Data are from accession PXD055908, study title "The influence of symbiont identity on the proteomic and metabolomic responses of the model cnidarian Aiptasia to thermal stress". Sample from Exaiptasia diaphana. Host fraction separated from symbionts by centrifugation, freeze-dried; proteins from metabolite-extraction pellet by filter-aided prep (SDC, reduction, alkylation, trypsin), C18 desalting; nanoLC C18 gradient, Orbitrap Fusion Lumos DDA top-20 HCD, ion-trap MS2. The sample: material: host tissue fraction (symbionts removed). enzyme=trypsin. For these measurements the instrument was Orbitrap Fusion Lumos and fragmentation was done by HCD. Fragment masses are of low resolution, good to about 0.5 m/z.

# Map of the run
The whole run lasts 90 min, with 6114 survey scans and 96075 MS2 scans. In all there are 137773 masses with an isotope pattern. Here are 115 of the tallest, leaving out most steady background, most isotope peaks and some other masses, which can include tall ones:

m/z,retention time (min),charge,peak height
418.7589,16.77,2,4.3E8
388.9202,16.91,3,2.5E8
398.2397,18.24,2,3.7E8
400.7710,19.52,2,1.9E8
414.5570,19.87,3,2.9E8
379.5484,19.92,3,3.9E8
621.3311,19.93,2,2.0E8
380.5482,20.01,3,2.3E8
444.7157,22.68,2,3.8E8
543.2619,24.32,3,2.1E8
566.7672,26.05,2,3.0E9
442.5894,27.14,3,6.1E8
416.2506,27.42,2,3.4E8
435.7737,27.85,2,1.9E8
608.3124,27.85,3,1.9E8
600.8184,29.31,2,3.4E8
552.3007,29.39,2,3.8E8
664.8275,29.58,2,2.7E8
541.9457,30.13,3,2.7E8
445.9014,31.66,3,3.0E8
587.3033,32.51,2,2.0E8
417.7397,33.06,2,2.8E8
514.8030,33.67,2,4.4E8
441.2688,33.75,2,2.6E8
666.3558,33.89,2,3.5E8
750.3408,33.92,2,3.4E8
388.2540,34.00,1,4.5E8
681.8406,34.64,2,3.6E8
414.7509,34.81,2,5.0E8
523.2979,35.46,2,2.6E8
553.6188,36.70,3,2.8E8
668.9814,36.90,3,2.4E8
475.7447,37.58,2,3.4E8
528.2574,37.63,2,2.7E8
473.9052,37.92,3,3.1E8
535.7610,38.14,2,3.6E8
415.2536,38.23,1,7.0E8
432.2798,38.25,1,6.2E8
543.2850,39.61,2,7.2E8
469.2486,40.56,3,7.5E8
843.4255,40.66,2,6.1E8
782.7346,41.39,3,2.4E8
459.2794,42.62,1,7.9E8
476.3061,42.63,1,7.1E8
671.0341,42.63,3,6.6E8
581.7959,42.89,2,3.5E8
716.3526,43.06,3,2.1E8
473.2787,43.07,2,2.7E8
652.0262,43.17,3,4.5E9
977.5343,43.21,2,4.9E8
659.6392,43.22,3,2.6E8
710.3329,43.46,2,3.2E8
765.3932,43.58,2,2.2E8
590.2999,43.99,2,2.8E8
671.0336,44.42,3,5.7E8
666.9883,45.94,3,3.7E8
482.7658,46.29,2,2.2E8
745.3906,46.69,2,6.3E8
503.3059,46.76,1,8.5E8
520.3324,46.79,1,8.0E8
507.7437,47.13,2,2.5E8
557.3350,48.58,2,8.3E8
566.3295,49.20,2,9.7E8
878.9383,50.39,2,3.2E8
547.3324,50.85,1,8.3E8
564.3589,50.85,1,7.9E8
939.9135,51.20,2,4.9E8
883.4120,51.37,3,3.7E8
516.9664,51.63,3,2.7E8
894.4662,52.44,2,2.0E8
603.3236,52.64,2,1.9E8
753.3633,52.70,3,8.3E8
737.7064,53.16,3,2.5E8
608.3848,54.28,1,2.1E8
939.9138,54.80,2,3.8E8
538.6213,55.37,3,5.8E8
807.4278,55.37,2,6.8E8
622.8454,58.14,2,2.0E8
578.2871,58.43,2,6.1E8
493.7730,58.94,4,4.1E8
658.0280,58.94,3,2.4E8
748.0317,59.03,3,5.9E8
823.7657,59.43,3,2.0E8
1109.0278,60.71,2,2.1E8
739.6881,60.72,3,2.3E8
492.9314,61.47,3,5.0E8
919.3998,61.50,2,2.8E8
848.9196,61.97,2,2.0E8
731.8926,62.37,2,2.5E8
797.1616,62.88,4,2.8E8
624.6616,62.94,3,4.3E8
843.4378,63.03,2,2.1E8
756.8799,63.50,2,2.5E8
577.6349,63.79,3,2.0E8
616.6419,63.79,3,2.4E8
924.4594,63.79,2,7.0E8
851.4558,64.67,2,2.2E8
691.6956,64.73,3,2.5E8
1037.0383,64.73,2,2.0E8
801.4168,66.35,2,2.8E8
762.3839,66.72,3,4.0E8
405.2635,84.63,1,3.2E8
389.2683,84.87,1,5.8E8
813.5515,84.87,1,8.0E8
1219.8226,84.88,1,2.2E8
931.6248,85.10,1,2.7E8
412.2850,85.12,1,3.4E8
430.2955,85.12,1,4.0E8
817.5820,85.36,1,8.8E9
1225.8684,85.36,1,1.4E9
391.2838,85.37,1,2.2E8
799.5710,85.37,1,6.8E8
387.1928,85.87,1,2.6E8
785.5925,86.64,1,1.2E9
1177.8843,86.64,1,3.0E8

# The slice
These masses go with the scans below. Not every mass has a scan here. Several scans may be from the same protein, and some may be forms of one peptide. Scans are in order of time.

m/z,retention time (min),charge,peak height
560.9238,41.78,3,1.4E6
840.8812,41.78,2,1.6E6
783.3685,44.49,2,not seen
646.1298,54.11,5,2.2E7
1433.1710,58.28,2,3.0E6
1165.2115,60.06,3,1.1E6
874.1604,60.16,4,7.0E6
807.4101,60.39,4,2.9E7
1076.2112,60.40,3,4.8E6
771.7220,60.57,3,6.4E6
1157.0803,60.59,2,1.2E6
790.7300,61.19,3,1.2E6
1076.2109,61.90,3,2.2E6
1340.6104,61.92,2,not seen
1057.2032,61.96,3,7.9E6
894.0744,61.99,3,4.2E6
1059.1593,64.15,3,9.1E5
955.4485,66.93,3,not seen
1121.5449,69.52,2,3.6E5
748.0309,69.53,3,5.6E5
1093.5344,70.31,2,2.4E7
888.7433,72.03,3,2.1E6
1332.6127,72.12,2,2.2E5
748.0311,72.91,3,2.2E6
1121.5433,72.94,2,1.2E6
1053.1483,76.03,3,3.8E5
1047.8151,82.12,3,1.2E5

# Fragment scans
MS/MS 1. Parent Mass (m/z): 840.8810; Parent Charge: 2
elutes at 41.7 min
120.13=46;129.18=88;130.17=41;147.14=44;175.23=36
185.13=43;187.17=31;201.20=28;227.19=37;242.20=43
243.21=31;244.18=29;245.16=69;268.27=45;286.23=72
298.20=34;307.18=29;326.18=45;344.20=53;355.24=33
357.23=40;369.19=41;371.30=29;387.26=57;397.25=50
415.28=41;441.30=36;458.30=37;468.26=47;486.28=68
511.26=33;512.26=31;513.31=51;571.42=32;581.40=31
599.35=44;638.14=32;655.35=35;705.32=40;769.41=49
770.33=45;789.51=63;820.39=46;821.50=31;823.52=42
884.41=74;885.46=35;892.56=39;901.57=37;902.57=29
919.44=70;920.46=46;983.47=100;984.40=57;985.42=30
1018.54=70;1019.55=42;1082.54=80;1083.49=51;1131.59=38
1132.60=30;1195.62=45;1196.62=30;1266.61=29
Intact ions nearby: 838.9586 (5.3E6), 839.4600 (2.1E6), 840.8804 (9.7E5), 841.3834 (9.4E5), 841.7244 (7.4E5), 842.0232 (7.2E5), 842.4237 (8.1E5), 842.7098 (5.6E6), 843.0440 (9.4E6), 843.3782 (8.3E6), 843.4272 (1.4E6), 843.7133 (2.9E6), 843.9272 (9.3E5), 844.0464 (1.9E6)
Peak identities: y1 = 147.14; y2 = 307.18; y4 = 511.26; y6 = 655.35; y7 = 769.41; y8 = 884.41; y9 = 983.47; y10 = 1082.54; y11 = 1195.62; y12 = 1266.61; b2 = 245.16; b3 = 344.20; b4 = 415.28; b5 = 486.28; b6 = 599.35; y1-H2O = 129.18; b3-H2O = 326.18; b4-H2O = 397.25; b5-H2O = 468.26; b6-H2O = 581.40; y8 isotope = 885.46; y9 isotope = 984.40; y10 isotope = 1083.49; y11 isotope = 1196.62
Best candidate: EDVAALVVDNGSGM(ox)C(cam)K (confidence 99%)
Source protein: Actin (A0A913Y8A7)

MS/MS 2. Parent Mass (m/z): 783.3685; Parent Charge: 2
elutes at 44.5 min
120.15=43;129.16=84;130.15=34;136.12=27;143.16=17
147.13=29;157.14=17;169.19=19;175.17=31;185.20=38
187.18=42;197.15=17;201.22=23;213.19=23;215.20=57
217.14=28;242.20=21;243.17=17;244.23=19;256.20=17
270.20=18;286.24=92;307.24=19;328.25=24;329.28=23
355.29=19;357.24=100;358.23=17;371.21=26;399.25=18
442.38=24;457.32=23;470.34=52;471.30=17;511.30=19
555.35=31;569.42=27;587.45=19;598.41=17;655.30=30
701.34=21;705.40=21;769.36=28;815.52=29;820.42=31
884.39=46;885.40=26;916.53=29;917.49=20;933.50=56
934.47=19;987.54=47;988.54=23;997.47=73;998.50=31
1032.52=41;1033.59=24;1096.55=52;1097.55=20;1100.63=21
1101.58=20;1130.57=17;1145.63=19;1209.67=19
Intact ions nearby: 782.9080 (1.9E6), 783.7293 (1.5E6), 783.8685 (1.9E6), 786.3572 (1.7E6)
Peak identities: y1 = 147.13; y2 = 307.24; y4 = 511.30; y5 = 598.41; y6 = 655.30; y7 = 769.36; y8 = 884.39; y9 = 997.47; y10 = 1096.55; y11 = 1209.67; b2 = 215.20; b3 = 286.24; b4 = 357.24; b5 = 470.34; b6 = 569.42; y1-H2O = 129.16; b2-H2O = 197.15; a2 = 187.18; a5 = 442.38; b4 isotope = 358.23; b5 isotope = 471.30; y8 isotope = 885.40; y9 isotope = 998.50; y10 isotope = 1097.55
Best candidate: DVAALVIDNGSGM(ox)C(cam)K (confidence 99%)
Source protein: a variant or close relative of Actin (A0A913Y8A7)

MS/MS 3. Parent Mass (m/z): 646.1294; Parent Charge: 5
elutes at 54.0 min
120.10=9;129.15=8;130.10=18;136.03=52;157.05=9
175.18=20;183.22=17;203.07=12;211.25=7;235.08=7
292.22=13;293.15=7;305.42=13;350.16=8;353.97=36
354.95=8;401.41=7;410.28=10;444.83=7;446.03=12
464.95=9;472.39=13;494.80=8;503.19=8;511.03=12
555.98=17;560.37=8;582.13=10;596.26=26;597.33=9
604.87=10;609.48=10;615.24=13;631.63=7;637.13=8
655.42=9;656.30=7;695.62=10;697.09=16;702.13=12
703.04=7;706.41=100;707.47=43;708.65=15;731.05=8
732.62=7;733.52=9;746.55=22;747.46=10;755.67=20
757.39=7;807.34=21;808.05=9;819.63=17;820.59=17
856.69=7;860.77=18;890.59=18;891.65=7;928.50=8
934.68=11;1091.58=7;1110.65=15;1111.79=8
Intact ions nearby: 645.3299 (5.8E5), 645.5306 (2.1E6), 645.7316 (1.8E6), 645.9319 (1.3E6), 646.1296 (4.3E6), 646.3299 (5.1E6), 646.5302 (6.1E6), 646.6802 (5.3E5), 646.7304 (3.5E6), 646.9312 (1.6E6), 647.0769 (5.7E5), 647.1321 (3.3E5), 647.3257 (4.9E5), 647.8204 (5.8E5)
Peak identities: y1 = 175.18; y3 = 401.41; y4 = 472.39; y5 = 609.48; y5^2 = 305.42; y6 = 706.41; y6^2 = 353.97; y7 = 819.63; y7^2 = 410.28; y8 = 890.59; y8^2 = 446.03; y10 = 1110.65; y10^2 = 555.98; y12^2 = 702.13; b2 = 203.07; b16^2 = 808.05; immonium Y = 136.03; y6 isotope = 707.47; y8 isotope = 891.65; y10 isotope = 1111.79
Best candidate: TTGIVMDSGDGVSH(cam)TVPIYEGYALPHAILR (confidence 20%); or TTGIVMD(cam)SGDGVSHTVPIYEGYALPHAILR (confidence 5%); or TTGIVM(cam)DSGDGVSHTVPIYEGYALPHAILR (confidence 5%)
Too few site-determining ions to place the modification firmly.
Source protein: Actin (A0A913Y8A7), if the peptide is right

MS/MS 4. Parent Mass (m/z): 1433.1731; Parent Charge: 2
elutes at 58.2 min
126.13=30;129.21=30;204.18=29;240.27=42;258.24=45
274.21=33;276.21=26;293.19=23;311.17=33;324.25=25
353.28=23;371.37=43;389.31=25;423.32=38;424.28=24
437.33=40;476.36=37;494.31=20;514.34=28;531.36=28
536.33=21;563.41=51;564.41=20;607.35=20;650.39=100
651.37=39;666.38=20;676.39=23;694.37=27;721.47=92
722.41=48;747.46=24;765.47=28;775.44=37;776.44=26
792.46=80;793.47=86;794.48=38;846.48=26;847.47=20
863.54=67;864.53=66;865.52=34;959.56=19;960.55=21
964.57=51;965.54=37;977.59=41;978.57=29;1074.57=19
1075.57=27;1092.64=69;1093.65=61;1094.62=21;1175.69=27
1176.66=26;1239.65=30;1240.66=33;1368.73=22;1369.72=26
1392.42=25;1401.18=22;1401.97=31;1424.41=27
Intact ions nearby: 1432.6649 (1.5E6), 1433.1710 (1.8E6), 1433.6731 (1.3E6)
Peak identities: y2 = 276.21; y3 = 389.31; y4 = 476.36; y5 = 563.41; y6 = 650.39; y7 = 721.47; y8 = 792.46; y9 = 863.54; y10 = 964.57; y11 = 1093.65; y12 = 1240.66; y13 = 1369.72; b2 = 258.24; b3 = 371.37; b4 = 531.36; b5 = 694.37; b6 = 793.47; b8 = 977.59; b9 = 1092.64; b10 = 1239.65; b11 = 1368.73; y1-H2O = 129.21; b2-H2O = 240.27; b3-H2O = 353.28; b4-NH3 = 514.34; b5-H2O = 676.39; b6-H2O = 775.44; b8-H2O = 959.56; b8-NH3 = 960.55; b9-H2O = 1074.57; a5 = 666.38; a6 = 765.47; b7-H2O or y9-NH3 = 846.48; b9-NH3 or y11-H2O = 1075.57; prec-H2O^2 = 1424.41; y5 isotope = 564.41; y6 isotope = 651.37; y7 isotope = 722.41; b6 isotope = 794.48; y10 isotope = 965.54; b8 isotope = 978.57; y11 isotope = 1094.62
Best candidate: EKLC(cam)YVALDFEQEM(ox)Q(deam)TAAASSSLEK (confidence 60%); or EKLC(cam)YVALDFEQEM(ox)QTAAASSSLEK with an M+1 precursor (confidence 30%)
Either deamidation, or the instrument picked a heavier isotope.
Source protein: Actin (A0A913Y8A7)

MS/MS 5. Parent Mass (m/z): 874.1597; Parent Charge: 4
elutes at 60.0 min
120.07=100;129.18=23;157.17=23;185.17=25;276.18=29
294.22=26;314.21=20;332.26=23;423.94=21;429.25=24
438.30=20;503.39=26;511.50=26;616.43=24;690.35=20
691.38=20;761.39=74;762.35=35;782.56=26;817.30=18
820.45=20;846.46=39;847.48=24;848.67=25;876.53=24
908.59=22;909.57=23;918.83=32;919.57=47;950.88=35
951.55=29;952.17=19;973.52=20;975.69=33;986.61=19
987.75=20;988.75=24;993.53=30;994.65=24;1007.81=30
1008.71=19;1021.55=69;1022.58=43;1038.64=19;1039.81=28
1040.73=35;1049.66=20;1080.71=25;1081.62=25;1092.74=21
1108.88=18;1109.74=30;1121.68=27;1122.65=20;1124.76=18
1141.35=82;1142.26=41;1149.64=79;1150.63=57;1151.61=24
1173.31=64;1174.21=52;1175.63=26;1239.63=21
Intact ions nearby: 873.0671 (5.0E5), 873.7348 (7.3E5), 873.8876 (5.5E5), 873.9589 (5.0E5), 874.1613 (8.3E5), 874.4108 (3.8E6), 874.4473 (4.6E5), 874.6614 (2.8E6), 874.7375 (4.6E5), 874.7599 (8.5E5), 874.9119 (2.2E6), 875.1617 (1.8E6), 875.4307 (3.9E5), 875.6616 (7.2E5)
Peak identities: y2 = 294.22; y8 = 973.52; y10 = 1239.63; y17^2 = 950.88; y20^2 = 1124.76; y21^2 = 1173.31; y21^3 = 782.56; b5 = 690.35; b6 = 761.39; b8 = 1021.55; b8^2 = 511.50; b9 = 1149.64; b24^3 = 908.59; y1-H2O = 129.18; a8 = 993.53; a2 or y2-H2O = 276.18; y18^2 or b17^2 = 1007.81; immonium F = 120.07; b6 isotope = 762.35; b8 isotope = 1022.58; b9 isotope = 1150.63
Best candidate: FRC(cam)PEALFQPSFLGM(ox)ESAGIHETTYNSIM(ox)K (confidence 90%)
Source protein: a variant or close relative of Actin (A0A913Y8A7)

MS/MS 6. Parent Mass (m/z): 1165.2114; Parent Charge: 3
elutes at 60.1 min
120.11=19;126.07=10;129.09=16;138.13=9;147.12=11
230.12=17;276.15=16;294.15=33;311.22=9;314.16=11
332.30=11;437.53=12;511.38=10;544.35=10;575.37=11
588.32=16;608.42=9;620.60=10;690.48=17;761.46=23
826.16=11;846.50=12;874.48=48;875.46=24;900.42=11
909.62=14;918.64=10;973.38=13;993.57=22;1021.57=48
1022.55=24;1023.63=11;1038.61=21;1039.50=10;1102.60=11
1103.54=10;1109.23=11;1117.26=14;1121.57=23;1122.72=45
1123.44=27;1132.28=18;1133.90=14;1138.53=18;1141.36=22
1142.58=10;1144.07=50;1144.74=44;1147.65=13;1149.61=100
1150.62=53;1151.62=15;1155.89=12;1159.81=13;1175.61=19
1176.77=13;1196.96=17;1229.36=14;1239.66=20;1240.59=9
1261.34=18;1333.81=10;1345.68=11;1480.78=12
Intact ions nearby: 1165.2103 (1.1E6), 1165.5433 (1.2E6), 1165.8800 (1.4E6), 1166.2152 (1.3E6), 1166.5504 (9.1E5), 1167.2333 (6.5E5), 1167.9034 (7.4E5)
The same neutral mass as scan 5, in a different charge state and at about the same time. Shared peaks include that scan's b5, b6, b8, b8^2, b9, y2 and y10.
Peak identities: y1 = 147.12; y2 = 294.15; y5 = 608.42; y9 = 1102.60; y10 = 1239.66; y10^2 = 620.60; b5 = 690.48; b6 = 761.46; b7 = 874.48; b8 = 1021.57; b8^2 = 511.38; b9 = 1149.61; b9^2 = 575.37; b11 = 1333.81; b14^2 = 826.16; b21^2 = 1196.96; b22^2 = 1261.34; y1-H2O = 129.09; b4-NH3 = 544.35; a7 = 846.50; a8 = 993.57; a2 or y2-H2O = 276.15; y13 or b12 = 1480.78; immonium F = 120.11; b7 isotope = 875.46; b8 isotope = 1022.55; b9 isotope = 1150.62; y10 isotope = 1240.59
Best candidate: FRC(cam)PEALFQPSFLGM(ox)ESAGIHETTYNSIM(ox)K (confidence 90%)
Source protein: a variant or close relative of Actin (A0A913Y8A7)

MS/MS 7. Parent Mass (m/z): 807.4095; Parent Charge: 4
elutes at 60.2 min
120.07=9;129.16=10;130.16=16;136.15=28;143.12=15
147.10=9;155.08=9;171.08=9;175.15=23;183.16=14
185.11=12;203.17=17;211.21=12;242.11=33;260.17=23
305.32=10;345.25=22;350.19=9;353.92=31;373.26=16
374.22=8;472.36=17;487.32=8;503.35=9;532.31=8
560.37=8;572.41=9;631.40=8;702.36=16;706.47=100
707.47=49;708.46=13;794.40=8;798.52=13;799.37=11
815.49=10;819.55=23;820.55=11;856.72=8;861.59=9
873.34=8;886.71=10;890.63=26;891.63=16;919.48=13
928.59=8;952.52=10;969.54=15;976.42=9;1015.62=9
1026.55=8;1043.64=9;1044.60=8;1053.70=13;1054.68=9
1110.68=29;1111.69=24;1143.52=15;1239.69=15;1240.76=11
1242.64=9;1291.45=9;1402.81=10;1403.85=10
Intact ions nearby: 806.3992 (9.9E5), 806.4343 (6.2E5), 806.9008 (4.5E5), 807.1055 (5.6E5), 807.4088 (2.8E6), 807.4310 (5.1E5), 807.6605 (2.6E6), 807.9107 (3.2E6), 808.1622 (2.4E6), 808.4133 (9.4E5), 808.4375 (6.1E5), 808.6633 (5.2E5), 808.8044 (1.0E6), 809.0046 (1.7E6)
Peak identities: y1 = 175.15; y5^2 = 305.32; y6 = 706.47; y6^2 = 353.92; y7 = 819.55; y8 = 890.63; y9 = 1053.70; y10 = 1110.68; y11 = 1239.69; y12 = 1402.81; y26^3 = 952.52; b2 = 203.17; b3 = 260.17; b4 = 373.26; b2-H2O = 185.11; b3-H2O = 242.11; a4 = 345.25; y4 or b5 = 472.36; y15^2 or b17^2 = 856.72; y25^3 or b26^3 = 919.48; immonium Y = 136.15; y6 isotope = 707.47; y7 isotope = 820.55; y8 isotope = 891.63; y9 isotope = 1054.68; y10 isotope = 1111.69; y11 isotope = 1240.76; y12 isotope = 1403.85
Best candidate: TTGIVMDSGDGVSH(cam)TVPIYEGYALPHAILR (confidence 55%); or TTGIVMD(cam)SGDGVSHTVPIYEGYALPHAILR (confidence 5%); or TTGIVMDSGD(cam)GVSHTVPIYEGYALPHAILR (confidence 5%); or TTGIVM(cam)DSGDGVSHTVPIYEGYALPHAILR (confidence 5%)
Too few site-determining ions to place the modification firmly.
Source protein: Actin (A0A913Y8A7), if the peptide is right

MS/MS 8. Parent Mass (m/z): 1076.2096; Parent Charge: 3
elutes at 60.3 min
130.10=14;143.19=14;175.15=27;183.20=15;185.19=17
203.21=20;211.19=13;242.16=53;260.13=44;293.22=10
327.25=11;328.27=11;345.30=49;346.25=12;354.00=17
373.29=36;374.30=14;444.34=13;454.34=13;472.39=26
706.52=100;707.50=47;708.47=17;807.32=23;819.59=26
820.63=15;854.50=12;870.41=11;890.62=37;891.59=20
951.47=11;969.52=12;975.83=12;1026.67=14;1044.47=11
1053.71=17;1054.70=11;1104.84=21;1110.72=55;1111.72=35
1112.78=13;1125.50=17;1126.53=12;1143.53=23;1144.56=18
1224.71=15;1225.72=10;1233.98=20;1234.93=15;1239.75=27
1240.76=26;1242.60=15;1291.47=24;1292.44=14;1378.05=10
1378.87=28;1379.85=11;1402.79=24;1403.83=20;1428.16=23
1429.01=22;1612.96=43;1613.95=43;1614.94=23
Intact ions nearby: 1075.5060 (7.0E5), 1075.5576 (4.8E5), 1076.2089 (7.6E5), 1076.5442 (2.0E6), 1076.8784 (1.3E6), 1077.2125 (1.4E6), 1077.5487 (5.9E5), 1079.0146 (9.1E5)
Peak identities: y1 = 175.15; y6 = 706.52; y6^2 = 354.00; y7 = 819.59; y8 = 890.62; y9 = 1053.71; y10 = 1110.72; y11 = 1239.75; y12 = 1402.79; y14 = 1612.96; y20^2 = 1125.50; y26^2 = 1428.16; b2 = 203.21; b3 = 260.13; b4 = 373.29; b2-H2O = 185.19; b3-H2O = 242.16; a4 = 345.30; a5 = 444.34; b5-H2O or y4-H2O = 454.34; y4 or b5 = 472.39; y25^2 or b26^2 = 1378.05; y6 isotope = 707.50; y7 isotope = 820.63; y8 isotope = 891.59; y9 isotope = 1054.70; y10 isotope = 1111.72; y11 isotope = 1240.76; y12 isotope = 1403.83; y14 isotope = 1613.95
Best candidate: TTGIVMDSGDGVSH(cam)TVPIYEGYALPHAILR (confidence 65%)
Source protein: Actin (A0A913Y8A7), if the peptide is right

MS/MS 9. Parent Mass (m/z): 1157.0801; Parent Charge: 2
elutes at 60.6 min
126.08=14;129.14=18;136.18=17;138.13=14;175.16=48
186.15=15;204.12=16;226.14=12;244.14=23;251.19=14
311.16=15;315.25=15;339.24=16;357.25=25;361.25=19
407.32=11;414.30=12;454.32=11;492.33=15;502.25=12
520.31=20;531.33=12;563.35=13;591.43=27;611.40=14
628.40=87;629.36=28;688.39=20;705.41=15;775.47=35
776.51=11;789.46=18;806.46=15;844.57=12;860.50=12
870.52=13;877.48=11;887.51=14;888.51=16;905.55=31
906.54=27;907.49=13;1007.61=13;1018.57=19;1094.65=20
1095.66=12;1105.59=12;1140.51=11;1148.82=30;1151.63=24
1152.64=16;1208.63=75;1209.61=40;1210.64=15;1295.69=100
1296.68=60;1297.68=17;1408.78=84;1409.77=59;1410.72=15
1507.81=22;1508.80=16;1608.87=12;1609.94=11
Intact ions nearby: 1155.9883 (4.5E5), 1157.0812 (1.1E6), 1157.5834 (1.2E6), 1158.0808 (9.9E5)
Peak identities: y1 = 175.16; y3 = 361.25; y5 = 531.33; y6 = 628.40; y7 = 775.47; y8 = 906.54; y9 = 1007.61; y10 = 1094.65; y11 = 1151.63; y12 = 1208.63; y13 = 1295.69; y14 = 1408.78; y15 = 1507.81; y16 = 1608.87; b2 = 244.14; b3 = 357.25; b4 = 520.31; b5 = 591.43; b6 = 705.41; b7 = 806.46; b8 = 905.55; b9 = 1018.57; b10 = 1105.59; y6-NH3 = 611.40; b2-H2O = 226.14; b3-H2O = 339.24; b4-H2O = 502.25; b6-NH3 = 688.39; b7-NH3 = 789.46; b8-H2O = 887.51; a4 = 492.33; a5 = 563.35; a8 = 877.48; b8-NH3 or y8-H2O = 888.51; immonium Y = 136.18; y6 isotope = 629.36; y7 isotope = 776.51; y8 isotope = 907.49; y10 isotope = 1095.66; y11 isotope = 1152.64; y12 isotope = 1209.61; y13 isotope = 1296.68; y14 isotope = 1409.77; y15 isotope = 1508.80; y16 isotope = 1609.94
Best candidate: KDLYANTVLSGGSTMFPGIADR (confidence 99%)
Source protein: a variant or close relative of Actin (A0A913Y8A7)

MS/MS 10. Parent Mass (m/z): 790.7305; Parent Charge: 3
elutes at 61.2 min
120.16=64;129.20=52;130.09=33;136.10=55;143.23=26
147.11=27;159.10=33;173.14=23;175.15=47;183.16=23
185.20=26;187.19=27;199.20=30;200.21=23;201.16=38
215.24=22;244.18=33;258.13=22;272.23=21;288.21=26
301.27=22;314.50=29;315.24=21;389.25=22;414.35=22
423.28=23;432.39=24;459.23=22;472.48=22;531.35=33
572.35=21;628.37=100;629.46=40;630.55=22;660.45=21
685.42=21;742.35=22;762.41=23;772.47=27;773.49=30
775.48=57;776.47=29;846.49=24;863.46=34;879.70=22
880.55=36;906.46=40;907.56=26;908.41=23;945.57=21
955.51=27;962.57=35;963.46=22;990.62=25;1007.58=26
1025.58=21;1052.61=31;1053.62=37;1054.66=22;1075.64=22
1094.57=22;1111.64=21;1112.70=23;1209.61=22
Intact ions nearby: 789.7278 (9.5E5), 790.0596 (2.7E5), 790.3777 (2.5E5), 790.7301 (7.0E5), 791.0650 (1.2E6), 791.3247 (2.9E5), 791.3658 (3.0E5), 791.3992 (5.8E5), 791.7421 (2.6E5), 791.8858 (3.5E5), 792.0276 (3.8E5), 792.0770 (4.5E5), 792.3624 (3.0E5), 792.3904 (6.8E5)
Peak identities: y1 = 175.15; y5 = 531.35; y6 = 628.37; y7 = 775.48; y8 = 906.46; y9 = 1007.58; y10 = 1094.57; b2 = 301.27; b3 = 414.35; b6 = 762.41; b7 = 863.46; b7^2 = 432.39; b8 = 962.57; b9 = 1075.64; y2-H2O = 272.23; b7-NH3 = 846.49; b8-NH3 = 945.57; immonium F = 120.16; immonium Y = 136.10; y6 isotope = 629.46; y7 isotope = 776.47; y8 isotope = 907.56; b8 isotope = 963.46
Best candidate: (cam)-KDLYANTVLSGGSTMFPGIADR (confidence 40%); or KD(cam)LYANTVLSGGSTMFPGIADR (confidence 30%)
Too few site-determining ions to place the modification firmly.
Source protein: a variant or close relative of Actin (A0A913Y8A7), if the peptide is right

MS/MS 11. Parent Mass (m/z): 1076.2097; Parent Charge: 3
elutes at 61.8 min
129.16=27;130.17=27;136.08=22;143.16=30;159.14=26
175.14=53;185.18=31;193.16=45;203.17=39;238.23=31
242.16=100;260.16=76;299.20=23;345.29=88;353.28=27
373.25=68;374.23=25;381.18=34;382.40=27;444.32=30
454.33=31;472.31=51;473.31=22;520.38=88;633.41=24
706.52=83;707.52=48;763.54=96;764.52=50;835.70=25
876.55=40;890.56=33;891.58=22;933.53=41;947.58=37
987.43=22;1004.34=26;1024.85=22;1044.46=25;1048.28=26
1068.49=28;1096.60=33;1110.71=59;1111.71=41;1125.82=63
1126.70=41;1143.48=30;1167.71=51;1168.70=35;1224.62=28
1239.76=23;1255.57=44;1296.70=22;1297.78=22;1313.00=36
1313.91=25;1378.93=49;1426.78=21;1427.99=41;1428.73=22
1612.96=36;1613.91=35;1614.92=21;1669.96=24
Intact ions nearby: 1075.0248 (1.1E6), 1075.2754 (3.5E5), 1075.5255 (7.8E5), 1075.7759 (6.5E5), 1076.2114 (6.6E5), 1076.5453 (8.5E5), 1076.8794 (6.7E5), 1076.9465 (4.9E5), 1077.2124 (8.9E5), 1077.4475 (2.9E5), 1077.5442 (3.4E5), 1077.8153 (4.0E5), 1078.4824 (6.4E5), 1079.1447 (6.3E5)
Peak identities: y1 = 175.14; y6 = 763.54; y7 = 876.55; y8 = 947.58; y9 = 1110.71; y10 = 1167.71; y11 = 1296.70; y14 = 1669.96; y14^2 = 835.70; y17^2 = 1004.34; y20^2 = 1125.82; y23^2 = 1255.57; y24^2 = 1313.00; y26^2 = 1427.99; b2 = 203.17; b3 = 260.16; b4 = 373.25; b3-H2O = 242.16; a5 = 444.32; y4-H2O or b5-H2O = 454.33; y4 or b5 = 472.31; immonium Y = 136.08; y6 isotope = 764.52; y9 isotope = 1111.71; y10 isotope = 1168.70; y11 isotope = 1297.78
Best candidate: TTGIVMDSGDGVSHTVPIYEGYALPH(cam)AILR (confidence 35%)
Source protein: Actin (A0A913Y8A7), if the peptide is right

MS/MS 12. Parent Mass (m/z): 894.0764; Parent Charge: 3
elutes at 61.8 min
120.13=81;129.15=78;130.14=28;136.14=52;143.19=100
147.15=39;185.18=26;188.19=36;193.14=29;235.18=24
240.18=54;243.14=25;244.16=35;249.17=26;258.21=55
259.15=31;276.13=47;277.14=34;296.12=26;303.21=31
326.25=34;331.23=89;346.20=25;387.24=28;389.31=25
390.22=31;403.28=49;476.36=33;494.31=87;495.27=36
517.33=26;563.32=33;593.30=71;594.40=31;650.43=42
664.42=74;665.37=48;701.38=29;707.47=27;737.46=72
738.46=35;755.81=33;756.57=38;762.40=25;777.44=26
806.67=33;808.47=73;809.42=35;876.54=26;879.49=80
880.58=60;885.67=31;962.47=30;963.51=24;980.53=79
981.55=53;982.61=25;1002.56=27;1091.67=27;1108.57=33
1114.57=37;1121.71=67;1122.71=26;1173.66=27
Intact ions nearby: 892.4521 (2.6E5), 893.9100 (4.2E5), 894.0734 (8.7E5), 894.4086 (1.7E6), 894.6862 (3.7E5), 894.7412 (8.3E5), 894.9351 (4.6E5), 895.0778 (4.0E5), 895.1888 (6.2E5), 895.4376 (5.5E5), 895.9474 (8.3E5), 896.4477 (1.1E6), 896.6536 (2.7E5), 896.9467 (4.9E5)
Peak identities: y1 = 147.15; y2 = 276.13; y3 = 389.31; y4 = 476.36; y5 = 563.32; y6 = 650.43; y7 = 737.46; y8 = 808.47; y9 = 879.49; y10 = 980.53; y11 = 1108.57; b2 = 331.23; b3 = 494.31; b4 = 593.30; b5 = 664.42; b6 = 777.44; y1-H2O = 129.15; y10-H2O = 962.47; a1 = 143.19; a2 = 303.21; immonium F = 120.13; immonium Y = 136.14; b3 isotope = 495.27; b4 isotope = 594.40; y7 isotope = 738.46; y8 isotope = 809.42; y10 isotope = 981.55
Best candidate: (cam)-LC(cam)YVALDFEQEM(ox)QTAASSSSLEK (confidence 90%)
Source protein: a variant or close relative of Actin (A0A913Y8A7)

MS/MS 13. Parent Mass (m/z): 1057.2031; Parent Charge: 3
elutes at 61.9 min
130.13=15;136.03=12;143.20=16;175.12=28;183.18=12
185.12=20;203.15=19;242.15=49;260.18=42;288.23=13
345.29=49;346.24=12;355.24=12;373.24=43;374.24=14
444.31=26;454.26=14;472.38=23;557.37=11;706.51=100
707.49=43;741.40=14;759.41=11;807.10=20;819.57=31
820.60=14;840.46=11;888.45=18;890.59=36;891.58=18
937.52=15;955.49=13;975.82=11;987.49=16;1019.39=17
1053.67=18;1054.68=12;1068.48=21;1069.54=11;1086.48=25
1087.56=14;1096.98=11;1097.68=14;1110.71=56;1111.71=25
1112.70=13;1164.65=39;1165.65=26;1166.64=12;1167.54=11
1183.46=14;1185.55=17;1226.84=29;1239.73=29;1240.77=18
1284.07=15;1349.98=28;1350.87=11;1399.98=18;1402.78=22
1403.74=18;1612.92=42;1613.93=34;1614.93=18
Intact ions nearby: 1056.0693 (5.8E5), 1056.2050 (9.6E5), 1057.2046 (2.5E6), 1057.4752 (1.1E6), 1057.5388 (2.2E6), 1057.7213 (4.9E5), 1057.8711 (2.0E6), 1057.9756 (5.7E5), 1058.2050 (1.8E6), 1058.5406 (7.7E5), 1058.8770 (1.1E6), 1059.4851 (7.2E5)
Peak identities: y1 = 175.12; y2 = 288.23; y4 = 472.38; y6 = 706.51; y7 = 819.57; y8 = 890.59; y9 = 1053.67; y10 = 1110.71; y11 = 1239.73; y12 = 1402.78; y14 = 1612.92; y14^2 = 807.10; y17^2 = 975.82; y18^2 = 1019.39; y19^2 = 1068.48; y20^2 = 1096.98; y22^2 = 1183.46; y23^2 = 1226.84; y24^2 = 1284.07; b2 = 203.15; b3 = 260.18; b4 = 373.24; b2-H2O = 185.12; b3-H2O = 242.15; b4-H2O = 355.24; a4 = 345.29; a5 = 444.31; b5-H2O or y4-H2O = 454.26; y25^2 or b26^2 = 1349.98; immonium Y = 136.03; b4 isotope = 374.24; y6 isotope = 707.49; y7 isotope = 820.60; y8 isotope = 891.58; y9 isotope = 1054.68; y10 isotope = 1111.71; y11 isotope = 1240.77; y12 isotope = 1403.74; y14 isotope = 1613.93
Best candidate: TTGIVMDSGDGVSHTVPIYEGYALPHAILR (confidence 99%)
Source protein: Actin (A0A913Y8A7)

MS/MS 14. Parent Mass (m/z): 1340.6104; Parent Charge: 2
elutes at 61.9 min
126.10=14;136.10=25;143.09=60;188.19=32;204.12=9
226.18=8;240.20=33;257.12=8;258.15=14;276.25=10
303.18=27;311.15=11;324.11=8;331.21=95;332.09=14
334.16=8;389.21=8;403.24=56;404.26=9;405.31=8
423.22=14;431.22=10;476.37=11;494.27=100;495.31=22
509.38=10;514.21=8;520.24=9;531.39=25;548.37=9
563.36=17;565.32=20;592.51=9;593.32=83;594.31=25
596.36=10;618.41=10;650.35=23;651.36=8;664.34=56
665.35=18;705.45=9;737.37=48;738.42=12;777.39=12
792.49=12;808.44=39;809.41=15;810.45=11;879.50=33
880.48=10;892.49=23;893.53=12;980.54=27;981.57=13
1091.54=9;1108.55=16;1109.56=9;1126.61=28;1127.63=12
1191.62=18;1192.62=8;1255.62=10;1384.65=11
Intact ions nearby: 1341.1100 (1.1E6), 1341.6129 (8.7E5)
Same neutral mass as scan 12, at another charge and at about the same time. Recurring here: scan 12's y4, y5, y6, y7, y8, y9, y10 and y11.
Peak identities: y2 = 276.25; y3 = 389.21; y4 = 476.37; y5 = 563.36; y6 = 650.35; y7 = 737.37; y8 = 808.44; y9 = 879.50; y10 = 980.54; y11 = 1108.55; y12 = 1255.62; y13 = 1384.65; b2 = 331.21; b3 = 494.27; b4 = 593.32; b5 = 664.34; b6 = 777.39; b7 = 892.49; y2-H2O = 258.15; y11-NH3 = 1091.54; a1 = 143.09; a2 = 303.18; a4 = 565.32; immonium Y = 136.10; b3 isotope = 495.31; b4 isotope = 594.31; y6 isotope = 651.36; b5 isotope = 665.35; y7 isotope = 738.42; y8 isotope = 809.41; y9 isotope = 880.48; b7 isotope = 893.53; y10 isotope = 981.57; y11 isotope = 1109.56
Best candidate: (cam)-LC(cam)YVALDFEQEM(ox)QTAASSSSLEK (confidence 90%)
Source protein: a variant or close relative of Actin (A0A913Y8A7)

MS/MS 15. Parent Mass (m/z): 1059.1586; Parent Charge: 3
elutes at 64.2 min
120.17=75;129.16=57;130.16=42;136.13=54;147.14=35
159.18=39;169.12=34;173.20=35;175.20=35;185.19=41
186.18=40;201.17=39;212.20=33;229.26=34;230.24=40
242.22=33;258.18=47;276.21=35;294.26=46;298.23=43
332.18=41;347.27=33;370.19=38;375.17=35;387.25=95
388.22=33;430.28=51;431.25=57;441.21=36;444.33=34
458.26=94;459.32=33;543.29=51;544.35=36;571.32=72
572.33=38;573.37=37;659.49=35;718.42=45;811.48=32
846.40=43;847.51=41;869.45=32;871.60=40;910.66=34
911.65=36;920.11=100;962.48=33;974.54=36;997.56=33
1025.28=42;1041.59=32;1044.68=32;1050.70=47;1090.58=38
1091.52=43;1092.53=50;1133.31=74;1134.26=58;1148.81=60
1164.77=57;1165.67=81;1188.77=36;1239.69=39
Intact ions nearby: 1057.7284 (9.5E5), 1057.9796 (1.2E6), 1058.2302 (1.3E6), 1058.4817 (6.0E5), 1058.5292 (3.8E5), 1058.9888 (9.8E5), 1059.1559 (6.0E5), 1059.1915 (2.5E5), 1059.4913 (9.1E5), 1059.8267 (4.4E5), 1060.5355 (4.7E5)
Peak identities: y1 = 147.14; y2 = 294.26; y10 = 1239.69; b2 = 258.18; b3 = 387.25; b4 = 458.26; b5 = 571.32; b6 = 718.42; b7 = 846.40; y1-H2O = 129.16; y2-H2O = 276.21; a2 = 230.24; immonium F = 120.17; immonium Y = 136.13; b3 isotope = 388.22; b4 isotope = 459.32
Best candidate: C(cam)PEALFQPSFLGMESAGIHETTYNSIM(ox)K with an M+1 precursor (confidence 85%)
Source protein: a variant or close relative of Actin (A0A913Y8A7)

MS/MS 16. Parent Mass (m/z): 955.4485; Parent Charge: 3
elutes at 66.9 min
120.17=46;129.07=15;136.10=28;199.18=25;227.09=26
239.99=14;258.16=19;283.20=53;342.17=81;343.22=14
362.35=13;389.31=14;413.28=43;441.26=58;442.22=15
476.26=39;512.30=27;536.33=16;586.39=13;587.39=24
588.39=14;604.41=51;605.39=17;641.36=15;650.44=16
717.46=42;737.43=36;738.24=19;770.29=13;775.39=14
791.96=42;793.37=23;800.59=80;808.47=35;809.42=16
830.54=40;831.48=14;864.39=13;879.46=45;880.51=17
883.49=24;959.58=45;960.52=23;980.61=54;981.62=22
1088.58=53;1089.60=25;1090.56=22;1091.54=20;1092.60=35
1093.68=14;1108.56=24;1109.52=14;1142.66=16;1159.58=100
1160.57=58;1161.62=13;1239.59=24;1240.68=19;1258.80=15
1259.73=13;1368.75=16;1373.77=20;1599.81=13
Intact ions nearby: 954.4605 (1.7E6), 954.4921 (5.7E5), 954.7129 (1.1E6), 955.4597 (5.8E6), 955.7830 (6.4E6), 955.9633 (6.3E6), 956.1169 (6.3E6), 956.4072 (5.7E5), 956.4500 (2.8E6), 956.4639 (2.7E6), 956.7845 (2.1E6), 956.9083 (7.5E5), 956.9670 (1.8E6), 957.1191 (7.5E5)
Against scan 12, this peptide measures about 184.12 Da heavier. Shared peaks include scan 12's y3, y4, y6, y7, y8, y9, y10 and y11.
Peak identities: y3 = 389.31; y4 = 476.26; y6 = 650.44; y7 = 737.43; y8 = 808.47; y9 = 879.46; y10 = 980.61; y11 = 1108.56; b2 = 258.16; b6 = 793.37; b7 = 864.39; b9 = 1092.60; b6-H2O = 775.39; b8-H2O = 959.58; b20-H2O^2 = 1142.66; y12 or b10 = 1239.59; y13 or b11 = 1368.75; immonium F = 120.17; immonium Y = 136.10; y7 isotope = 738.24; y8 isotope = 809.42; y9 isotope = 880.51; y10 isotope = 981.62; b9 isotope = 1093.68; y11 isotope = 1109.52
Best candidate: EKLC(cam)YVALDFEQEMQTAASSSSLEK (confidence 99%)
Source protein: a variant or close relative of Actin (A0A913Y8A7)

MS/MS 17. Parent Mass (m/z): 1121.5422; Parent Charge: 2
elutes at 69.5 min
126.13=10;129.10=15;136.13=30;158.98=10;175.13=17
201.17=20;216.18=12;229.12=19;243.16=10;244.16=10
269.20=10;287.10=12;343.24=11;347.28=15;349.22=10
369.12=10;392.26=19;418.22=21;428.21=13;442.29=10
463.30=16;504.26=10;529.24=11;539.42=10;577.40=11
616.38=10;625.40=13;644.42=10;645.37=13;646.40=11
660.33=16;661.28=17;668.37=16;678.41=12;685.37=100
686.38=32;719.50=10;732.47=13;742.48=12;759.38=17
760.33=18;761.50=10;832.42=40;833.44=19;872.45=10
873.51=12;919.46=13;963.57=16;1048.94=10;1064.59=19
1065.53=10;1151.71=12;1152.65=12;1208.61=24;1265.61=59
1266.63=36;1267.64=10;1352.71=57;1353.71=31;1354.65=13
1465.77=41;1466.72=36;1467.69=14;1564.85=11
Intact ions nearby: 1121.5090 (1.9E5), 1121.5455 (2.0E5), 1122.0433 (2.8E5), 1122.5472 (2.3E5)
Peak identities: y1 = 175.13; y2 = 347.28; y3 = 418.22; y6 = 685.37; y7 = 832.42; y8 = 963.57; y9 = 1064.59; y10 = 1151.71; y11 = 1208.61; y12 = 1265.61; y13 = 1352.71; y14 = 1465.77; y15 = 1564.85; b2 = 229.12; b3 = 392.26; b4 = 463.30; b5 = 577.40; b6 = 678.41; y6-NH3 = 668.37; b6-H2O = 660.33; b6-NH3 = 661.28; b7-H2O = 759.38; b7-NH3 = 760.33; b8-H2O = 872.45; b8-NH3 = 873.51; a2 = 201.17; immonium Y = 136.13; y6 isotope = 686.38; b7-NH3 isotope = 761.50; y7 isotope = 833.44; y9 isotope = 1065.53; y12 isotope = 1266.63; y13 isotope = 1353.71; y14 isotope = 1466.72
Best candidate: DLYANTVLSGGSTMFPGIAD(cam)R (confidence 90%)
Source protein: a variant or close relative of Actin (A0A913Y8A7)

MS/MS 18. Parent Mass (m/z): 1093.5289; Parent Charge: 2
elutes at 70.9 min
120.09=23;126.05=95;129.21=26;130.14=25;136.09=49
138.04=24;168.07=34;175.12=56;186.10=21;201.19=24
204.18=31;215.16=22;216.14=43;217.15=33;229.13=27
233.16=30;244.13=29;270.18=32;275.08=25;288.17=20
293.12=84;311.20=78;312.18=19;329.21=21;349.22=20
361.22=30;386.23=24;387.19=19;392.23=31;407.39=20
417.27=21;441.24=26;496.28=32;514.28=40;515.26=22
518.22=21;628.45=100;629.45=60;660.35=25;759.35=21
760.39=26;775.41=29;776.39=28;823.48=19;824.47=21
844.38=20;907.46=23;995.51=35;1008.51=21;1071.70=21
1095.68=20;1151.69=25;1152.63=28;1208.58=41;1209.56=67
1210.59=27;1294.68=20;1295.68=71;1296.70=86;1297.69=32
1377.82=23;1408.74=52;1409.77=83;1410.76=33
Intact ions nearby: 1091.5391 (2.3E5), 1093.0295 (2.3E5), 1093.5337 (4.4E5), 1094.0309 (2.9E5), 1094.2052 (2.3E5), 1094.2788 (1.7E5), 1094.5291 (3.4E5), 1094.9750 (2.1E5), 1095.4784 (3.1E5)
Peak identities: y1 = 175.12; y3 = 361.22; y6 = 628.45; y7 = 775.41; y11 = 1151.69; y12 = 1208.58; y13 = 1295.68; y14 = 1408.74; b2 = 229.13; b3 = 392.23; y5-NH3 = 514.28; b6-H2O = 660.35; b7-H2O = 759.35; b7-NH3 = 760.39; a2 = 201.19; immonium F = 120.09; immonium Y = 136.09
Best candidate: DLYANTVLSGGSTMFPGIADR with an M+1 precursor (confidence 25%); or DLYAN(deam)TVLSGGSTMFPGIADR (confidence 5%)
Source protein: a variant or close relative of Actin (A0A913Y8A7), if the peptide is right

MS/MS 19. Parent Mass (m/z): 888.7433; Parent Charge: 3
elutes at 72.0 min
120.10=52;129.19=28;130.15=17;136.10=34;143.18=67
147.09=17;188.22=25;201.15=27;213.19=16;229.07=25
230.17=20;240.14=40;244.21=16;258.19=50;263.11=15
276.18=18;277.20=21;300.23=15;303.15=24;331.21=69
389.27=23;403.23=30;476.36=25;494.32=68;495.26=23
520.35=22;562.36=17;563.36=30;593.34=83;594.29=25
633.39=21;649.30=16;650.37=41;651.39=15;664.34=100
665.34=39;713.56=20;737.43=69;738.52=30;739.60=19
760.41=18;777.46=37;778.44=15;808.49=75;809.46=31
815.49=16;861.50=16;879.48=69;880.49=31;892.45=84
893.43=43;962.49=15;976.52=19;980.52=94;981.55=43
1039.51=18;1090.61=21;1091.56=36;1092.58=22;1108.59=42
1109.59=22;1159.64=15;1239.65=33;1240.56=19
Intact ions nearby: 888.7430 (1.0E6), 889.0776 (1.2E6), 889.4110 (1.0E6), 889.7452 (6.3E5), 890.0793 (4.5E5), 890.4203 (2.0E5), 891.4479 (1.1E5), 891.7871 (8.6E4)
Relative to scan 14, the neutral mass is about 16.00 Da lighter. Recurring here: scan 14's y4, y5, y6, y7, y8, y9, y10 and y11. Moved by the same mass: scan 14's y12 to 1239.65.
Peak identities: y1 = 147.09; y2 = 276.18; y3 = 389.27; y4 = 476.36; y5 = 563.36; y6 = 650.37; y7 = 737.43; y8 = 808.49; y9 = 879.48; y10 = 980.52; y11 = 1108.59; y12 = 1239.65; b2 = 331.21; b3 = 494.32; b4 = 593.34; b5 = 664.34; b6 = 777.46; b7 = 892.45; b8 = 1039.51; b8^2 = 520.35; b11^2 = 713.56; y1-H2O = 129.19; y6-NH3 = 633.39; y9-H2O = 861.50; y10-H2O = 962.49; y11-H2O = 1090.61; a1 = 143.18; a2 = 303.15; immonium F = 120.10; immonium Y = 136.10; b3 isotope = 495.26; b4 isotope = 594.29; y6 isotope = 651.39; b5 isotope = 665.34; y7 isotope = 738.52; b6 isotope = 778.44; y8 isotope = 809.46; y9 isotope = 880.49; y10 isotope = 981.55; y11 isotope = 1109.59; y12 isotope = 1240.56
Best candidate: (cam)-LC(cam)YVALDFEQEMQTAASSSSLEK (confidence 90%)
Source protein: a variant or close relative of Actin (A0A913Y8A7)

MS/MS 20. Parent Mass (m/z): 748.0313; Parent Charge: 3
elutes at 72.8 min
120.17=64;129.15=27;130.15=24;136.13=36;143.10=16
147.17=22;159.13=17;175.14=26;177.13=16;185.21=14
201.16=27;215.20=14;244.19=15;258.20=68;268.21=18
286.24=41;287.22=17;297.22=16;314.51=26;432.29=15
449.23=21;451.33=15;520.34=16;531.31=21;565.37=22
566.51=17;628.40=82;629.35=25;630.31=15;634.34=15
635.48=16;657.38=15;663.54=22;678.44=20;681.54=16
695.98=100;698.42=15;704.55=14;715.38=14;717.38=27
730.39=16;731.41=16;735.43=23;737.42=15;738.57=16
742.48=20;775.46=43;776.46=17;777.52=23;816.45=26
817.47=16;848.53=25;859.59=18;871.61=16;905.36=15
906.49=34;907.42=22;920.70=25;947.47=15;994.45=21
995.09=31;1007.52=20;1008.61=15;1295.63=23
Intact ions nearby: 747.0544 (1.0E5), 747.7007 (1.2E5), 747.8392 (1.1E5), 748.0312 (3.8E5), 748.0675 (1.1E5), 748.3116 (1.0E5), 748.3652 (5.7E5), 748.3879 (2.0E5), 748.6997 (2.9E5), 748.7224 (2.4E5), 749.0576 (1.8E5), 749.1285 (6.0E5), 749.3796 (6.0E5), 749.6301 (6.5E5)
Relative to scan 9, this peptide measures about 71.07 Da lighter. The peaks in common include that scan's y1, y5, y6, y7, y8, y9 and y13. Shifted by that mass: scan 9's b3 to 286.24 (b2 here), b4 to 449.23 (b3 here), b5 to 520.34 (b4 here), b6 to 634.34 (b5 here), b7 to 735.43 (b6 here).
Peak identities: y1 = 175.14; y5 = 531.31; y6 = 628.40; y7 = 775.46; y8 = 906.49; y9 = 1007.52; y13 = 1295.63; b2 = 286.24; b3 = 449.23; b4 = 520.34; b5 = 634.34; b6 = 735.43; b8 = 947.47; y14-H2O^2 = 695.98; b2-H2O = 268.21; b6-H2O = 717.38; b7-H2O = 816.45; a2 = 258.20; immonium F = 120.17; immonium Y = 136.13; y6 isotope = 629.35; y7 isotope = 776.46; b7-H2O isotope = 817.47; y8 isotope = 907.42; y9 isotope = 1008.61
Best candidate: (cam)-DLYANTVLSGGSTMFPGIADR (confidence 60%); or D(cam)LYANTVLSGGSTMFPGIADR (confidence 10%)
Too few site-determining ions to place the modification firmly.
Source protein: a variant or close relative of Actin (A0A913Y8A7), if the peptide is right

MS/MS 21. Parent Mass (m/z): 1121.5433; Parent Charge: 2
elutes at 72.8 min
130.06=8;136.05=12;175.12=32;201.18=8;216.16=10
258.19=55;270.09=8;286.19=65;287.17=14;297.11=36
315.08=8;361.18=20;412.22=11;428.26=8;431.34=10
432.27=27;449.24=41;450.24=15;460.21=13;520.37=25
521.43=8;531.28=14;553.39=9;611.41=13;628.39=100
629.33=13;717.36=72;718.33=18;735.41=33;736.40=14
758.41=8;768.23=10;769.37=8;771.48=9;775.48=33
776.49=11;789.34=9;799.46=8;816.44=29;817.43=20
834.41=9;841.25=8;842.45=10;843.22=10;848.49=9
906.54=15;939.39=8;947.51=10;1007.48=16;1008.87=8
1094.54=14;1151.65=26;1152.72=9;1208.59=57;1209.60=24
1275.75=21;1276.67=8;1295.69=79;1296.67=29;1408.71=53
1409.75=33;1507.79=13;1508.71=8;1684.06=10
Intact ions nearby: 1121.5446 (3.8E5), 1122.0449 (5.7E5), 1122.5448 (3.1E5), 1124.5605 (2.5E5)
Peak identities: y1 = 175.12; y3 = 361.18; y5 = 531.28; y6 = 628.39; y7 = 775.48; y8 = 906.54; y9 = 1007.48; y10 = 1094.54; y11 = 1151.65; y12 = 1208.59; y13 = 1295.69; y14 = 1408.71; y15 = 1507.79; b2 = 286.19; b3 = 449.24; b4 = 520.37; b6 = 735.41; b7 = 834.41; b8 = 947.51; y6-NH3 = 611.41; y7-NH3 = 758.41; b3-H2O = 431.34; b3-NH3 = 432.27; b6-H2O = 717.36; b7-H2O = 816.44; a2 = 258.19; immonium Y = 136.05; b3 isotope = 450.24; b4 isotope = 521.43; y6 isotope = 629.33; b6 isotope = 736.40; y7 isotope = 776.49; y11 isotope = 1152.72; y12 isotope = 1209.60; y13 isotope = 1296.67; y14 isotope = 1409.75; y15 isotope = 1508.71
Best candidate: (cam)-DLYANTVLSGGSTMFPGIADR (confidence 45%); or D(cam)LYANTVLSGGSTMFPGIADR (confidence 20%)
Too few site-determining ions to place the modification firmly.
Source protein: a variant or close relative of Actin (A0A913Y8A7), if the peptide is right

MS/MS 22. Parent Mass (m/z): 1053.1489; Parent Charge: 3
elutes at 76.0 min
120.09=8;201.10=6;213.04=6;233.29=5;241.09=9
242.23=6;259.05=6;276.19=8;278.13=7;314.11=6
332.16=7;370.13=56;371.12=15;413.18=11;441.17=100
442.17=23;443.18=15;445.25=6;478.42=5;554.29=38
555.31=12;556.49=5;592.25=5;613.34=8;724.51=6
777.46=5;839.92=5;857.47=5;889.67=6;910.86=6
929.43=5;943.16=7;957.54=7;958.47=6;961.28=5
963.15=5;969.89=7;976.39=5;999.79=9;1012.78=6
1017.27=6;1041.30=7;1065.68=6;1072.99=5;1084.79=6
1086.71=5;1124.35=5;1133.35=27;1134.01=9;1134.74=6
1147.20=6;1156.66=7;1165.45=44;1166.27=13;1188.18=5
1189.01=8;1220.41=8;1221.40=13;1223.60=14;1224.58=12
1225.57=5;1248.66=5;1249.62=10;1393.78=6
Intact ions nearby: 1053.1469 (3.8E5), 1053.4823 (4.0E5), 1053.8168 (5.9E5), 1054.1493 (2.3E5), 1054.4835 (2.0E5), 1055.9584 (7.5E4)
Peak identities: y2 = 278.13; y4 = 478.42; y5 = 592.25; y8 = 957.54; y10 = 1223.60; y12 = 1393.78; y17^2 = 943.16; y19^2 = 1072.99; y21^2 = 1165.45; b2 = 241.09; b3 = 370.13; b4 = 441.17; b5 = 554.29; a2 = 213.04; a4 = 413.18; immonium F = 120.09; b3 isotope = 371.12; b4 isotope = 442.17; b5 isotope = 555.31; y8 isotope = 958.47; y10 isotope = 1224.58
Best candidate: C(pyrocam)PEALFQPSFLGM(ox)ESAGIHETTYNSIMK (confidence 70%)
Source protein: a variant or close relative of Actin (A0A913Y8A7), if the peptide is right

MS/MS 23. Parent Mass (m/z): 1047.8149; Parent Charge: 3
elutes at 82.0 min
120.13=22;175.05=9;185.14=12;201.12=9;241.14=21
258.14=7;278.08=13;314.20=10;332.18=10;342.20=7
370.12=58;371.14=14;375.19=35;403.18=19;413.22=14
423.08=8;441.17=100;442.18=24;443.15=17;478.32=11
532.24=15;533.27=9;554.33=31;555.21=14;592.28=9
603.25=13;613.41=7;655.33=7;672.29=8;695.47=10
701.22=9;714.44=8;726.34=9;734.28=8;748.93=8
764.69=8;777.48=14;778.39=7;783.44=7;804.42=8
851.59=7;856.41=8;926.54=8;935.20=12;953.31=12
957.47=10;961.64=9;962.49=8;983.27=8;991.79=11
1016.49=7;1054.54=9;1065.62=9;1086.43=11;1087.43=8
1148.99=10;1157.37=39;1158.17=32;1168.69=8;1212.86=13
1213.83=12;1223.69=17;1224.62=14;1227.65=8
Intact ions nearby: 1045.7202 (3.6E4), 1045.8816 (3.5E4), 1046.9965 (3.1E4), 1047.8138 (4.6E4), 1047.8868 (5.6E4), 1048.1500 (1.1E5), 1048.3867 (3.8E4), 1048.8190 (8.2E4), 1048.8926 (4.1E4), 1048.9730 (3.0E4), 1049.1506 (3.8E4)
Peak identities: y2 = 278.08; y4 = 478.32; y5 = 592.28; y7 = 856.41; y8 = 957.47; y9 = 1086.43; y10 = 1223.69; y17^2 = 935.20; y18^2 = 991.79; y21^2 = 1157.37; b2 = 241.14; b3 = 370.12; b4 = 441.17; b5 = 554.33; b6 = 701.22; b8 = 926.54; b4-H2O = 423.08; a3 = 342.20; a4 = 413.22; immonium F = 120.13; b3 isotope = 371.14; b4 isotope = 442.18; b5 isotope = 555.21; y9 isotope = 1087.43; y10 isotope = 1224.62
Best candidate: C(pyrocam)PEALFQPSFLGMESAGIHETTYNSIMK (confidence 70%)
Source protein: a variant or close relative of Actin (A0A913Y8A7), if the peptide is right

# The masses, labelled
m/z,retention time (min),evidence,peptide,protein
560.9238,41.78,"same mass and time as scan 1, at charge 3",EDVAALVVDNGSGM(ox)C(cam)K,Actin (A0A913Y8A7)
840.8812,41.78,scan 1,EDVAALVVDNGSGM(ox)C(cam)K,Actin (A0A913Y8A7)
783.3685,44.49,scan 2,DVAALVIDNGSGM(ox)C(cam)K,a variant or close relative of Actin (A0A913Y8A7)
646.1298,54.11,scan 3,TTGIVMDSGDGVSH(cam)TVPIYEGYALPHAILR (only a guess),"Actin (A0A913Y8A7), if the peptide is right"
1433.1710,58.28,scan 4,EKLC(cam)YVALDFEQEM(ox)Q(deam)TAAASSSLEK (uncertain),Actin (A0A913Y8A7)
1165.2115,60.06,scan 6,FRC(cam)PEALFQPSFLGM(ox)ESAGIHETTYNSIM(ox)K,a variant or close relative of Actin (A0A913Y8A7)
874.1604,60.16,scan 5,FRC(cam)PEALFQPSFLGM(ox)ESAGIHETTYNSIM(ox)K,a variant or close relative of Actin (A0A913Y8A7)
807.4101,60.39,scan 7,TTGIVMDSGDGVSH(cam)TVPIYEGYALPHAILR (uncertain),"Actin (A0A913Y8A7), if the peptide is right"
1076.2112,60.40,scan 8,TTGIVMDSGDGVSH(cam)TVPIYEGYALPHAILR (uncertain),"Actin (A0A913Y8A7), if the peptide is right"
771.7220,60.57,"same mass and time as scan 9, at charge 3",KDLYANTVLSGGSTMFPGIADR,a variant or close relative of Actin (A0A913Y8A7)
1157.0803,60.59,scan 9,KDLYANTVLSGGSTMFPGIADR,a variant or close relative of Actin (A0A913Y8A7)
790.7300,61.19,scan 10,(cam)-KDLYANTVLSGGSTMFPGIADR (only a guess),"a variant or close relative of Actin (A0A913Y8A7), if the peptide is right"
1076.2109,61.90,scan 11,TTGIVMDSGDGVSHTVPIYEGYALPH(cam)AILR (only a guess),"Actin (A0A913Y8A7), if the peptide is right"
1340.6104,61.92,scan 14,(cam)-LC(cam)YVALDFEQEM(ox)QTAASSSSLEK,a variant or close relative of Actin (A0A913Y8A7)
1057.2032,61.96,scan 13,TTGIVMDSGDGVSHTVPIYEGYALPHAILR,Actin (A0A913Y8A7)
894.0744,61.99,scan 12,(cam)-LC(cam)YVALDFEQEM(ox)QTAASSSSLEK,a variant or close relative of Actin (A0A913Y8A7)
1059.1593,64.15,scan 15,C(cam)PEALFQPSFLGMESAGIHETTYNSIM(ox)K with an M+1 precursor,a variant or close relative of Actin (A0A913Y8A7)
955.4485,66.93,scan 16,EKLC(cam)YVALDFEQEMQTAASSSSLEK,a variant or close relative of Actin (A0A913Y8A7)
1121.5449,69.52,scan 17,DLYANTVLSGGSTMFPGIAD(cam)R,a variant or close relative of Actin (A0A913Y8A7)
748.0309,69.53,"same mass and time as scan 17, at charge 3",DLYANTVLSGGSTMFPGIAD(cam)R,a variant or close relative of Actin (A0A913Y8A7)
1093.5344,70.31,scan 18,DLYANTVLSGGSTMFPGIADR with an M+1 precursor (only a guess),"a variant or close relative of Actin (A0A913Y8A7), if the peptide is right"
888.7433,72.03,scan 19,(cam)-LC(cam)YVALDFEQEMQTAASSSSLEK,a variant or close relative of Actin (A0A913Y8A7)
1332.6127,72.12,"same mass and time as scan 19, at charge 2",(cam)-LC(cam)YVALDFEQEMQTAASSSSLEK,a variant or close relative of Actin (A0A913Y8A7)
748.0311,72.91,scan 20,(cam)-DLYANTVLSGGSTMFPGIADR (uncertain),"a variant or close relative of Actin (A0A913Y8A7), if the peptide is right"
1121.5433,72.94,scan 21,(cam)-DLYANTVLSGGSTMFPGIADR (only a guess),"a variant or close relative of Actin (A0A913Y8A7), if the peptide is right"
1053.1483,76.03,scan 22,C(pyrocam)PEALFQPSFLGM(ox)ESAGIHETTYNSIMK (uncertain),"a variant or close relative of Actin (A0A913Y8A7), if the peptide is right"
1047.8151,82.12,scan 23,C(pyrocam)PEALFQPSFLGMESAGIHETTYNSIMK (uncertain),"a variant or close relative of Actin (A0A913Y8A7), if the peptide is right"

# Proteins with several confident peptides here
- Scans 1, 2, 4, 5, 6, 9, 12, 13, 14, 15, 16, 17 and 19: 10 peptides of Actin (A0A913Y8A7) or of its close relatives. Scans 3, 7, 8, 10, 11, 18, 20, 21, 22 and 23 may belong here too.